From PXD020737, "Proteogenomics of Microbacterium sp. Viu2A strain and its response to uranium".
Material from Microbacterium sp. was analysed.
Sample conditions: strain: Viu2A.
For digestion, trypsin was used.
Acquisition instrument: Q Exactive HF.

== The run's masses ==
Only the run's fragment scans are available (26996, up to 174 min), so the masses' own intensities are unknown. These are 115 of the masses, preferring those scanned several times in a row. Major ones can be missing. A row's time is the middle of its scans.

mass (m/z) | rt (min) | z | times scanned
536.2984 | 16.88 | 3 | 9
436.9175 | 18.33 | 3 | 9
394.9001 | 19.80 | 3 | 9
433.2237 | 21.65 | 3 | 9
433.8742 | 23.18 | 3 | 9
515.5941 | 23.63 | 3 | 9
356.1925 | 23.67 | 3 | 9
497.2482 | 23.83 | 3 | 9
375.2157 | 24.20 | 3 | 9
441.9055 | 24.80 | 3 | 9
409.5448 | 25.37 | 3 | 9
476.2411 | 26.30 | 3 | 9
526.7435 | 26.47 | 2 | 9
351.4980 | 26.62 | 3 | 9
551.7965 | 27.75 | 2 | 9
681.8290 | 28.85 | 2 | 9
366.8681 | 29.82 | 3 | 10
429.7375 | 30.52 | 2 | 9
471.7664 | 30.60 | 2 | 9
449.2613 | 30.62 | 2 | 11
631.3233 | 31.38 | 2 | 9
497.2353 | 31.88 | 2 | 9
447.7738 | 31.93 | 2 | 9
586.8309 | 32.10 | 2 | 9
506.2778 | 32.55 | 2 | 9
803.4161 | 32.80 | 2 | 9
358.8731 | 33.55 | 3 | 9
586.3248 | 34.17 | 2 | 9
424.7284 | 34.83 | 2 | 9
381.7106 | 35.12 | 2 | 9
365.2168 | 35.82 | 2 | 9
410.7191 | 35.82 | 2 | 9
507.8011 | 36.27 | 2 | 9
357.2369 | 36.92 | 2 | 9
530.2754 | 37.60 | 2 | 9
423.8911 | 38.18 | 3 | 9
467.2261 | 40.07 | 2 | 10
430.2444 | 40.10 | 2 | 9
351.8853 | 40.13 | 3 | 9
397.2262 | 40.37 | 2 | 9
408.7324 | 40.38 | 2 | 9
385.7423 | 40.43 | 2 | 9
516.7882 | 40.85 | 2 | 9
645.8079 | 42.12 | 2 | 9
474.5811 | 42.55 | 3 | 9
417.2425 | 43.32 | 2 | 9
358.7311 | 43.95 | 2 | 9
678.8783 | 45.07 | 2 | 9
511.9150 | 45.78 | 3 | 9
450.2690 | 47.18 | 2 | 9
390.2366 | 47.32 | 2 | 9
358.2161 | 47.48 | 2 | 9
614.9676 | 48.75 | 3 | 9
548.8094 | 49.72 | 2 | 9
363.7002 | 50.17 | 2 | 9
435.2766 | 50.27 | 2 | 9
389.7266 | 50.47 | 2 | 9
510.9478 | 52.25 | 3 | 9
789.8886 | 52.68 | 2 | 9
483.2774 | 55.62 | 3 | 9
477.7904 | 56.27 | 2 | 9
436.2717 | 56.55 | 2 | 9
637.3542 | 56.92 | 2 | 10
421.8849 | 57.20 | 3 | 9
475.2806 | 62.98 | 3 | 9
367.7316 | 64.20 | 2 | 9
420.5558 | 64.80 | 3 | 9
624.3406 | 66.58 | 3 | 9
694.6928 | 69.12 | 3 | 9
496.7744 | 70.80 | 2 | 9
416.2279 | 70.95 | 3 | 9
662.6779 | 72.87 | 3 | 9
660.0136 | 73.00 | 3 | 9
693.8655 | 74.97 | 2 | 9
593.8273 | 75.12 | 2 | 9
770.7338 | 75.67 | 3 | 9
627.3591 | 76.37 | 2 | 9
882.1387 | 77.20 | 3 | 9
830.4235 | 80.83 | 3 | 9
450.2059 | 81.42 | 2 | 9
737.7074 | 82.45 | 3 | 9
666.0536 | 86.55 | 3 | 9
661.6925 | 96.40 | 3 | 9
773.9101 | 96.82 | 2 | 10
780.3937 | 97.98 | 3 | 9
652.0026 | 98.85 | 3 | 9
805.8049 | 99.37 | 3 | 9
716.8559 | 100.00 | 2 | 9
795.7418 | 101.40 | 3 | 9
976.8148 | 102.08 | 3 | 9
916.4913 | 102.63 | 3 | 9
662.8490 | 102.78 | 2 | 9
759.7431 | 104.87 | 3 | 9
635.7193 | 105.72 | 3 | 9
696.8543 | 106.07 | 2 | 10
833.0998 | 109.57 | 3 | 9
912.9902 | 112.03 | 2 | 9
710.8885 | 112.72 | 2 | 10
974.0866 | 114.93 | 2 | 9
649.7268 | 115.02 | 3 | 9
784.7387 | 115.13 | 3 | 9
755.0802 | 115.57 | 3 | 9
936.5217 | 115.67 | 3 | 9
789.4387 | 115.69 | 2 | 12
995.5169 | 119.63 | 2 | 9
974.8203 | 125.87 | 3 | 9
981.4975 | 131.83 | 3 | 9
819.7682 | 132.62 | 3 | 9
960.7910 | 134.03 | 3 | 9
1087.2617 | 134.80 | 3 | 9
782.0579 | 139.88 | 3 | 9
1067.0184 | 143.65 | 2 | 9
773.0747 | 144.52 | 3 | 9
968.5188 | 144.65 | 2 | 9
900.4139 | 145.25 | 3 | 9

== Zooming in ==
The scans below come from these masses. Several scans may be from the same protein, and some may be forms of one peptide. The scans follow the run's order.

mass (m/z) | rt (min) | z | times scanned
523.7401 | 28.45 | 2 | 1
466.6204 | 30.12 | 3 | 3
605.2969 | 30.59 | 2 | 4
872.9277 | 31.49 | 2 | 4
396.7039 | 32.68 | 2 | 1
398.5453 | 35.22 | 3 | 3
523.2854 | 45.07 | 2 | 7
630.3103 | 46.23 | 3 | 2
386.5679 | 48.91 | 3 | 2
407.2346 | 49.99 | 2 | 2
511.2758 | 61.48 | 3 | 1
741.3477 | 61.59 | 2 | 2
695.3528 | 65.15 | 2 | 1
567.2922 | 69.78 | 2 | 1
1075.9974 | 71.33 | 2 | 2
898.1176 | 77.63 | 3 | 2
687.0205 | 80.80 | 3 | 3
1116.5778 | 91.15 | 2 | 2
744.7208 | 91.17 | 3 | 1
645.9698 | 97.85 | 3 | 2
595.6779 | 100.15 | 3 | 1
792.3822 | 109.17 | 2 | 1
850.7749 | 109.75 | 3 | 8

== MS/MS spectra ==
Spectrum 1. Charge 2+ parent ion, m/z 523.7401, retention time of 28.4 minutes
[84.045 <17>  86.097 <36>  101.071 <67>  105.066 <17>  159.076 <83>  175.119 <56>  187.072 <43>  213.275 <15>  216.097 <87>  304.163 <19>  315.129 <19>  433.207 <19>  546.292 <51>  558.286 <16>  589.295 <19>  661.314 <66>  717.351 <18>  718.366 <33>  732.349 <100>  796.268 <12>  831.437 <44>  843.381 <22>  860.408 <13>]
Annotation: 84.045 = imm. E-H2O, 86.097 = imm. L/I, 101.071 = imm. Q, 159.076 = a2, 175.119 = y1, 187.072 = b2, 304.163 = y2, 315.129 = b3, 433.207 = y3, 546.292 = y4, 661.314 = y5, 732.349 = y6, 843.381 = y7-NH3, 860.408 = y7
Sequence: DAQADLEER
Reliability: 99%

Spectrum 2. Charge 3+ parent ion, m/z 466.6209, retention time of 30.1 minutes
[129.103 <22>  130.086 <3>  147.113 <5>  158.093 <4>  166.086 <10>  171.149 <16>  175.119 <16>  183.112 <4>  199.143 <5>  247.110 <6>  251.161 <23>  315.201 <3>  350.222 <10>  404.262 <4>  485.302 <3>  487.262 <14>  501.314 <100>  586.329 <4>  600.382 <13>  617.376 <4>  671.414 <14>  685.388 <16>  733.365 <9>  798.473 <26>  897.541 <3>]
Annotation: -
Sequence: unknown

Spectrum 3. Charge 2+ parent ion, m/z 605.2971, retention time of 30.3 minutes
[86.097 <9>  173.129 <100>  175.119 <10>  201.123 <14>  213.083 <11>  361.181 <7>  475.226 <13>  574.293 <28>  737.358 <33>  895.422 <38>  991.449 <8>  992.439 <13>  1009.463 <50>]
Annotation: 86.097 = imm. L/I, 173.129 = a2, 175.119 = y1, 201.123 = b2, 361.181 = y3, 475.226 = y4, 574.293 = y5, 737.358 = y6, 895.422 = y8, 991.449 = y9-H2O, 992.439 = y9-NH3, 1009.463 = y9
Sequence: SLNGTYVNGER
Reliability: 99%

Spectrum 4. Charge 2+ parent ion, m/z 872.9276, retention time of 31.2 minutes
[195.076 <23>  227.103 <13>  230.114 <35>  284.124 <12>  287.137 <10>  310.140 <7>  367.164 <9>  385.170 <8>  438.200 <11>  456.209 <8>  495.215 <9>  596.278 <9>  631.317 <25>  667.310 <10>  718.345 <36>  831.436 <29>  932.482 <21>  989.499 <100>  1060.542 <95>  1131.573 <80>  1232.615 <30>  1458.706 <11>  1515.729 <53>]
Annotation: 227.103 = int PE, 230.114 = b2, 284.124 = int GPE, 287.137 = b3, 367.164 = b4-NH3, 385.170 = int GPET, 495.215 = b5-H2O, 596.278 = b6-H2O, 631.317 = y6, 667.310 = b7-H2O, 718.345 = y7, 831.436 = y8, 932.482 = y9, 989.499 = y10, 1060.542 = y11, 1131.573 = y12, 1232.615 = y13, 1458.706 = y15, 1515.729 = y16
Sequence: TQGPETAAGTLSGGNQQK
Reliability: 99%

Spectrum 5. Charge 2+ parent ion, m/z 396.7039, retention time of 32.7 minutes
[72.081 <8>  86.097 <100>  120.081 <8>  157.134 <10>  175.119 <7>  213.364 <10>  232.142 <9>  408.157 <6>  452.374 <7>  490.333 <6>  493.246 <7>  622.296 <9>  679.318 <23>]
Annotation: 86.097 = imm. L/I, 120.081 = imm. F, 175.119 = y1, 232.142 = y2, 622.296 = y6, 679.318 = y7
Sequence: IGAGFDGR
Reliability: 99%

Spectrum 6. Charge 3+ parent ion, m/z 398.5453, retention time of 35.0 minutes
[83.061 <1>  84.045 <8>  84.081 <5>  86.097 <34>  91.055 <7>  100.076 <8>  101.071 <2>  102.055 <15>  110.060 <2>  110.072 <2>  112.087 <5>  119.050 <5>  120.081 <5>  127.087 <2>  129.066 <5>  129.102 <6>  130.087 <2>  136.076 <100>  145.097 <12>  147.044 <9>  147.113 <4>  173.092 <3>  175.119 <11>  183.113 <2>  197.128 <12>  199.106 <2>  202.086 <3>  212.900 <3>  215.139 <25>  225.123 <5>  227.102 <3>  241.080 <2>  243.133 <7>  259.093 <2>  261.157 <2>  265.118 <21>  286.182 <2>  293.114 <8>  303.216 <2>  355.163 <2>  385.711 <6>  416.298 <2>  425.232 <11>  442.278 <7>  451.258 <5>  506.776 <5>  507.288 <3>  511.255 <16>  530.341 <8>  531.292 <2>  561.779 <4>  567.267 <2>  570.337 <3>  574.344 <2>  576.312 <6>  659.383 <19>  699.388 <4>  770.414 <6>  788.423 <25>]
Annotation: 84.045 = imm. E-H2O, 84.081 = imm. K-NH3, 86.097 = imm. L/I, 102.055 = imm. E, 112.087 = imm. R-NH3, 129.102 = y1-H2O, 130.087 = y1-NH3, 136.076 = imm. Y, 147.113 = y1, 215.139 = int EI-CO, 225.123 = int EI-H2O, 241.080 = int EE-H2O, 243.133 = int EI, 259.093 = int EE, 265.118 = a2, 293.114 = b2, 303.216 = y2, 385.711 = y6-H2O^2, 416.298 = y3, 451.258 = y7^2, 506.776 = y8-H2O^2, 530.341 = y4, 659.383 = y5, 770.414 = y6-H2O, 788.423 = y6
Sequence: YEIEENLRK
Reliability: 99%

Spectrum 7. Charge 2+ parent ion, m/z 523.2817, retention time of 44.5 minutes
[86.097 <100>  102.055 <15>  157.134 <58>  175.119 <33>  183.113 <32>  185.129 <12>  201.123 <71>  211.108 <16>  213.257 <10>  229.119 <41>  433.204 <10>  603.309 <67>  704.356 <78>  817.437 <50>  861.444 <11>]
Annotation: 86.097 = imm. L/I, 102.055 = a1, 175.119 = y1, 201.123 = a2, 211.108 = b2-H2O, 229.119 = b2, 433.204 = y3, 603.309 = y5, 704.356 = y6, 817.437 = y7
Sequence: EVITGIEER
Reliability: 99%

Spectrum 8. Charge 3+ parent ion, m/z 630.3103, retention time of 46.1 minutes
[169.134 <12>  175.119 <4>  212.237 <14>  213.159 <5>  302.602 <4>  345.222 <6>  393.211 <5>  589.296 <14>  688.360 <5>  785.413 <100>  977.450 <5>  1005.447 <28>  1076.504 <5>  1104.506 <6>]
Annotation: 175.119 = y1, 345.222 = y3, 393.211 = y7^2, 589.296 = y5, 688.360 = y6, 785.413 = y7, 1005.447 = b9, 1076.504 = a10, 1104.506 = b10
Sequence: FRDGTQENGVPVEDAVR
Reliability: 90%

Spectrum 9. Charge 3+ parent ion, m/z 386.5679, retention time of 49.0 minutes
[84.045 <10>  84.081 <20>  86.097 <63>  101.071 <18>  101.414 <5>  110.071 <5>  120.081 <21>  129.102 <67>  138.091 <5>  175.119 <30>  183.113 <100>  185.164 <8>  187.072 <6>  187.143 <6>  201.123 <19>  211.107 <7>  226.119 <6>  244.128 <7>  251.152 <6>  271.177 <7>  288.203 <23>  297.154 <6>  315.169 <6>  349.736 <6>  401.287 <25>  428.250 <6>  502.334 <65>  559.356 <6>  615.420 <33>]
Annotation: 84.045 = imm. E-H2O, 84.081 = imm. K-NH3, 86.097 = imm. L/I, 175.119 = y1, 187.072 = int AD, 201.123 = a2, 211.107 = b2-H2O, 244.128 = int DK, 271.177 = y2-NH3, 288.203 = y2, 315.169 = int ADK, 401.287 = y3, 428.250 = int ADKI, 502.334 = y4, 615.420 = y5
Sequence: EVADKITIIR
Reliability: 99%

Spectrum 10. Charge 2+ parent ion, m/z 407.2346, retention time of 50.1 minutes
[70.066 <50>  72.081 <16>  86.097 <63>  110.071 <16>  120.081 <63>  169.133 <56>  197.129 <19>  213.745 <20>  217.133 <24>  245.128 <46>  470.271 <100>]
Annotation: 70.066 = imm. P, 72.081 = imm. V, 120.081 = imm. F, 169.133 = int PV-CO, 197.129 = int PV, 217.133 = a2, 245.128 = b2, 470.271 = y4
Sequence: FPVPTPR
Reliability: 90%

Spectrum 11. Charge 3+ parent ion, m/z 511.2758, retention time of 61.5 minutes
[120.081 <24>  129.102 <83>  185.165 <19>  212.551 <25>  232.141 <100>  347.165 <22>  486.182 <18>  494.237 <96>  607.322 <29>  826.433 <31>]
Annotation: 120.081 = imm. F, 185.165 = a2, 232.141 = y2, 347.165 = y3, 486.182 = int PESGD, 494.237 = y4, 607.322 = y5, 826.433 = b8
Sequence: VLKPESGDVLFDGR
Reliability: 90%

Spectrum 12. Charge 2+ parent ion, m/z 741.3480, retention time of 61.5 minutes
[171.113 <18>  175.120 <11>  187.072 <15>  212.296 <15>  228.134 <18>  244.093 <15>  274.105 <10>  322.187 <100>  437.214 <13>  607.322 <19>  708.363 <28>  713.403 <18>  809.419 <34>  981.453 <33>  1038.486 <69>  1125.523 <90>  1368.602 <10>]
Annotation: 171.113 = b2, 175.120 = y1, 187.072 = int GE, 228.134 = b3, 244.093 = int GGE, 274.105 = int GES, 322.187 = y2, 437.214 = y3, 607.322 = y5, 708.363 = y6, 809.419 = y7, 981.453 = y9, 1038.486 = y10, 1125.523 = y11, 1368.602 = y14
Sequence: LGGESGGDTTGLDFR
Reliability: 99%

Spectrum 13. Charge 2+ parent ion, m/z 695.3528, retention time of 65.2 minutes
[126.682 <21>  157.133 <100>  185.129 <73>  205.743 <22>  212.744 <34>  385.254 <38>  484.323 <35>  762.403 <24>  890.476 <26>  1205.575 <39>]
Annotation: 157.133 = a2, 185.129 = b2, 385.254 = y3, 484.323 = y4, 762.403 = y6, 890.476 = y7, 1205.575 = y10
Sequence: ALADEQYDVPIR
Reliability: 90%

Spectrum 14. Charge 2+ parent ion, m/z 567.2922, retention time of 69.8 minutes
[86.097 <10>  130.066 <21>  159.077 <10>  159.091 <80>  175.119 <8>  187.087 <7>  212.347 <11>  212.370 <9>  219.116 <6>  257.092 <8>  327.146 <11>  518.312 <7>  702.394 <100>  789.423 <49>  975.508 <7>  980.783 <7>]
Annotation: 159.077 = b2, 159.091 = imm. W, 175.119 = y1, 327.146 = b3-H2O, 518.312 = y4, 702.394 = y6, 789.423 = y7, 975.508 = y8
Sequence: GTWSPSPVFR
Reliability: 99%

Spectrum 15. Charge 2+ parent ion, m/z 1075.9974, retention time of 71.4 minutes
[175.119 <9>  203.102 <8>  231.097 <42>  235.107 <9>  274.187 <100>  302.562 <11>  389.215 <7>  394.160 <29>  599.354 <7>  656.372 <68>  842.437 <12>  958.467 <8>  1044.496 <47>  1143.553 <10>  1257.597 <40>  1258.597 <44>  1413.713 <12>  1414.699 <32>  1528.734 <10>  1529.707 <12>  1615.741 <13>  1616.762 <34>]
Annotation: 175.119 = y1, 203.102 = a2, 231.097 = b2, 235.107 = int YA, 274.187 = y2, 389.215 = y3, 394.160 = b3, 599.354 = y5, 656.372 = y6, 842.437 = y8, 1044.496 = y10, 1143.553 = y11, 1257.597 = y12, 1258.597 = y12+i, 1413.713 = y14, 1528.734 = y15, 1615.741 = y16
Sequence: TEYAASDGVNVSDADGPIDVR
Reliability: 99%

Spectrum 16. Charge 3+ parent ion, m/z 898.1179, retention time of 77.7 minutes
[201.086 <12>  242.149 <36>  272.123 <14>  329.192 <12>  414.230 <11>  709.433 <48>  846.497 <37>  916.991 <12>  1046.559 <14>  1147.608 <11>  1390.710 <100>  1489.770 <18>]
Annotation: 201.086 = int AE, 242.149 = b3, 272.123 = int AEA, 329.192 = y3, 709.433 = y7, 846.497 = y8, 1046.559 = y10, 1147.608 = y11, 1390.710 = y14, 1489.770 = y15
Sequence: GIAEAC[Carbamidomethyl]SATGTALVGGETAEHPGLLGPR
Reliability: 90%

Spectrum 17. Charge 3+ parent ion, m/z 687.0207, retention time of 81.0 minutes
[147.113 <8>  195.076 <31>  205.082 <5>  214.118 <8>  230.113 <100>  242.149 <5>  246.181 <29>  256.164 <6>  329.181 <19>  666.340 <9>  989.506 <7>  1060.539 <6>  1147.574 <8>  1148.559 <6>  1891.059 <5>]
Annotation: 147.113 = y1, 214.118 = int AAA, 230.113 = b2, 242.149 = int VAA, 246.181 = y2, 256.164 = int AAL, 329.181 = b3, 666.340 = y6, 989.506 = y9, 1060.539 = y10, 1147.574 = y11
Sequence: TQVAAALEQSASHVSFADVK
Reliability: 90%

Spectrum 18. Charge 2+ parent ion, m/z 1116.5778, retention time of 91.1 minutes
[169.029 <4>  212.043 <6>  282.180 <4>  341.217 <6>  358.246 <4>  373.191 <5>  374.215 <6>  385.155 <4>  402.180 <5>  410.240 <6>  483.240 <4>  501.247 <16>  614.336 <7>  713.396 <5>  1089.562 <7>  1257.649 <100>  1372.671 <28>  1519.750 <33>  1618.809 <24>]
Annotation: 341.217 = b3, 373.191 = int C[Carbamidomethyl]IV, 374.215 = y4, 402.180 = int IQC[Carbamidomethyl], 483.240 = b4-H2O, 501.247 = b4, 614.336 = b5, 713.396 = b6, 1089.562 = y12, 1257.649 = y14, 1372.671 = y15, 1519.750 = y16, 1618.809 = y17
Sequence: VIQC[Carbamidomethyl]IVFDPAGQTTGSLAGAAR
Reliability: 90%

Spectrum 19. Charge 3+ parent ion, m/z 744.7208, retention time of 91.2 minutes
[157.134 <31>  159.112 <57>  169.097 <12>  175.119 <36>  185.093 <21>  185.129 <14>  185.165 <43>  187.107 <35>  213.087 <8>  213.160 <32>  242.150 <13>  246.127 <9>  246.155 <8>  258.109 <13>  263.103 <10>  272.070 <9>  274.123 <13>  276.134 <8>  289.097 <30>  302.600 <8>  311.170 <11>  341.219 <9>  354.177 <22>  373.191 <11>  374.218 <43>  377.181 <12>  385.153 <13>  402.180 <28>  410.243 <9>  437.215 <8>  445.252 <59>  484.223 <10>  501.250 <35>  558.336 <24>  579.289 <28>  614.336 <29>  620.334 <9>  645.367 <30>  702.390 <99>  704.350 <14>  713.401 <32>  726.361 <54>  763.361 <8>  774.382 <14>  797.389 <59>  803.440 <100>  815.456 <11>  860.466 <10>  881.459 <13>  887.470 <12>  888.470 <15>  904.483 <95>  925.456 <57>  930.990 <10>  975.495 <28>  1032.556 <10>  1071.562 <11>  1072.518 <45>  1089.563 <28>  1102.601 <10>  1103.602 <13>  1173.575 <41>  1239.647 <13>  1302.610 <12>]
The same neutral mass as scan 18, at another charge and at about the same time. Recurring here: scan 18's b3, b4, b5, b6, y4 and y12.
Annotation: 157.134 = int LA-CO, 169.097 = int PA, 175.119 = y1, 185.093 = int DP-CO, 185.129 = int LA, 185.165 = a2, 213.087 = int DP, 213.160 = b2, 242.150 = int IQ, 246.127 = int C[Carbamidomethyl]I-CO, 246.155 = y2, 263.103 = int FD, 274.123 = int C[Carbamidomethyl]I, 289.097 = int QC[Carbamidomethyl], 341.219 = b3, 354.177 = int PAGQ, 373.191 = int C[Carbamidomethyl]IV, 374.218 = y4, 402.180 = int IQC[Carbamidomethyl], 445.252 = y5, 484.223 = b4-NH3, 501.250 = b4, 558.336 = y6, 614.336 = b5, 620.334 = y14-H2O^2, 645.367 = y7, 702.390 = y8, 713.401 = b6, 803.440 = y9, 860.466 = b7, 887.470 = y10-NH3, 904.483 = y10, 975.495 = b8, 1032.556 = y11, 1071.562 = y12-H2O, 1089.563 = y12, 1239.647 = y14-H2O
Sequence: VIQC[Carbamidomethyl]IVFDPAGQTTGSLAGAAR
Reliability: 99%

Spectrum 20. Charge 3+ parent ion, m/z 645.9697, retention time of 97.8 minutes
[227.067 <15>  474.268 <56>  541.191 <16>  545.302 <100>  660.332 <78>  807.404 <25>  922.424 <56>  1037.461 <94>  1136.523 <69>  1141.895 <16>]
Annotation: 227.067 = b2-NH3, 474.268 = y4, 541.191 = b5-H2O, 545.302 = y5, 660.332 = y6, 807.404 = y7, 922.424 = y8, 1037.461 = y9, 1136.523 = y10
Sequence: QDEADKLVDDFDAAVER
Reliability: 90%

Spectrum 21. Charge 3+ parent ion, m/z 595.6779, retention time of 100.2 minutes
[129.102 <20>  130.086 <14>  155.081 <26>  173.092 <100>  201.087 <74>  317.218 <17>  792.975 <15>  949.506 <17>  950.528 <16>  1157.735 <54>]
Annotation: 129.102 = y1-H2O, 130.086 = y1-NH3, 173.092 = a2, 201.087 = b2, 317.218 = y3, 792.975 = y14^2, 1157.735 = y10
Sequence: AELANEPFKLELIGLK
Reliability: 60%

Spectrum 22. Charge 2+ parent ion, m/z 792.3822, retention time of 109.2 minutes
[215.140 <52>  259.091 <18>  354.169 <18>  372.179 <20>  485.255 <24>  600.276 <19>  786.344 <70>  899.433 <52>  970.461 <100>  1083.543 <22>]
Annotation: 215.140 = a2, 259.091 = int EE, 354.169 = b3-H2O, 372.179 = b3, 485.255 = y3, 600.276 = y4, 786.344 = y6, 899.433 = y7, 970.461 = y8, 1083.543 = y9
Sequence: ELEELALADDYFR
Reliability: 99%

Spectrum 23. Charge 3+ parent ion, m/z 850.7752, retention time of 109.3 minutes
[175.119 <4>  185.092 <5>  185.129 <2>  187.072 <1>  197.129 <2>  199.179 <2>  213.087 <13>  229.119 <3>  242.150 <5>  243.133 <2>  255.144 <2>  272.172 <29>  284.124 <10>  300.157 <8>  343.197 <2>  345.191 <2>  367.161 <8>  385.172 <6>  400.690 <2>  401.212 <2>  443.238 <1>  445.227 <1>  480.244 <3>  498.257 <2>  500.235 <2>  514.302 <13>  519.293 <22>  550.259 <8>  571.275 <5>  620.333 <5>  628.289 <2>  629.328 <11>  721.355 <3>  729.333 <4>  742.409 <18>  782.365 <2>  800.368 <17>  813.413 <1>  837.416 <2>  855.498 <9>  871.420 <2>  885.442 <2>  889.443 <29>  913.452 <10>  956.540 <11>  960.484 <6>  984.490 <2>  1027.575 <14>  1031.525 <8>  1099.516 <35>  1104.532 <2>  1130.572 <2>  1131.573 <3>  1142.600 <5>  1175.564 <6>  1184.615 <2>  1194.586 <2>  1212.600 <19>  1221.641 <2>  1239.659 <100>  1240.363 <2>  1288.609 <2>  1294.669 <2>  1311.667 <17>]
Annotation: 175.119 = y1, 185.092 = int PD-CO, 185.129 = int AI, 187.072 = int AD, 197.129 = int VP, 213.087 = int PD, 229.119 = int DL, 243.133 = int LE, 255.144 = y2-NH3, 272.172 = y2, 284.124 = int PDA, 300.157 = int IAD, 385.172 = int PDAT, 400.690 = b7^2, 401.212 = y3, 498.257 = int PDATI, 514.302 = y4, 550.259 = b10^2, 620.333 = y11^2, 628.289 = b5, 629.328 = y5, 729.333 = b6, 742.409 = y6, 782.365 = b7-H2O, 800.368 = b7, 855.498 = y7, 913.452 = b8, 956.540 = y8, 984.490 = b9, 1027.575 = y9, 1099.516 = b10, 1131.573 = b21-NH3^2, 1142.600 = y10, 1194.586 = b11-H2O, 1212.600 = b11, 1221.641 = y11-H2O, 1239.659 = y11, 1311.667 = b12
Sequence: FTQHNTAIADLVPDATIIDLEPR
Reliability: 99%
Likely interfering peptide: GALEEAGALEYTTIVAAPASDPAGFK/3 at m/z 850.43, with 242.150 = b3, 500.235 = b5, 519.293 = y5, 571.275 = b6, 721.355 = y7, 889.443 = y9, 960.484 = y10

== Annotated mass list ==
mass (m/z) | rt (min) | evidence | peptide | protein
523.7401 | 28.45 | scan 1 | DAQADLEER | Uncharacterized protein (A0ACD4B3S5)
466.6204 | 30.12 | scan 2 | unknown | -
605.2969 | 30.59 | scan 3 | SLNGTYVNGER | FHA domain-containing protein (A0ACD4B9E2)
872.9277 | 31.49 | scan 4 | TQGPETAAGTLSGGNQQK | ABC transporter ATP-binding protein (A0ACD4B9D9)
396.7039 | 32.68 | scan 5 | IGAGFDGR | Uncharacterized protein (A0ACD4B3S5)
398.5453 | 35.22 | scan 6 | YEIEENLRK | thrS
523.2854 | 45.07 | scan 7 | EVITGIEER | pdxY
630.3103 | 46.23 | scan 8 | FRDGTQENGVPVEDAVR | thrS
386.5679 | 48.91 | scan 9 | EVADKITIIR | ABC transporter ATP-binding protein (A0ACD4B9D9)
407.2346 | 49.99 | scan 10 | FPVPTPR | gmk
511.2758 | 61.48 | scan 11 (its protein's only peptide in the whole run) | VLKPESGDVLFDGR | ABC transporter (A0A4Y4B9W0) (rests on one peptide)
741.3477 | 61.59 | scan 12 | LGGESGGDTTGLDFR | Uncharacterized protein (A0ACD4B3S5)
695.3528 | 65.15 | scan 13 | ALADEQYDVPIR | Uncharacterized protein (A0ACD4B3S5)
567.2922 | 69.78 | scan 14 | GTWSPSPVFR | purM
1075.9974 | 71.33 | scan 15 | TEYAASDGVNVSDADGPIDVR | DNA modification methylase (A0AAJ5SH53)
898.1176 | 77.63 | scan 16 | GIAEAC[Carbamidomethyl]SATGTALVGGETAEHPGLLGPR | purM
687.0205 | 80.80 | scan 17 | TQVAAALEQSASHVSFADVK | DUF3107 domain-containing protein (A0ACD4B336)
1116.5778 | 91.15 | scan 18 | VIQC[Carbamidomethyl]IVFDPAGQTTGSLAGAAR | Septum formation-related domain-containing protein (A0AAD3X7P6)
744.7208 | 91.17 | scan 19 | VIQC[Carbamidomethyl]IVFDPAGQTTGSLAGAAR | Septum formation-related domain-containing protein (A0AAD3X7P6)
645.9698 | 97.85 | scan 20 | QDEADKLVDDFDAAVER | ABC transporter substrate-binding protein (A0AAD3X151)
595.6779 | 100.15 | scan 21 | AELANEPFKLELIGLK (uncertain) | thrS, if the peptide is right
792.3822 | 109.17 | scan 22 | ELEELALADDYFR | gltA
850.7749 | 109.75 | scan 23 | FTQHNTAIADLVPDATIIDLEPR | ABC transporter substrate-binding protein (A0AAD3X151)

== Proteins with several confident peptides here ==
- Scans 1, 5, 12 and 13: 4 peptides of Uncharacterized protein (NMQ05_14275, A0ACD4B3S5, Microbacterium maritypicum). These scans cover residues 347-354, 369-380, 468-476 and 656-670 of its 932 residues.
- Scans 4 and 9: 2 peptides of ABC transporter ATP-binding protein (NMQ05_06235, A0ACD4B9D9, Microbacterium maritypicum). These scans cover residues 204-213 and 390-407 of its 504 residues.
- Scans 6 and 8: 2 peptides of Threonine--tRNA ligase (thrS, A0AAD3X8C7, Microbacterium maritypicum). These scans cover residues 276-284 and 627-643 of its 662 residues. Scan 21 may belong here too.
- Scans 14 and 16: 2 peptides of Phosphoribosylformylglycinamidine cyclo-ligase (purM, A0A4Y4B8Z0, Microbacterium maritypicum). These scans cover residues 127-154 and 277-286 of its 369 residues.
- Scans 20 and 23: 2 peptides of ABC transporter substrate-binding protein (F6W70_13110, A0AAD3X151, Microbacterium maritypicum). These scans cover residues 125-147 and 170-186 of its 331 residues.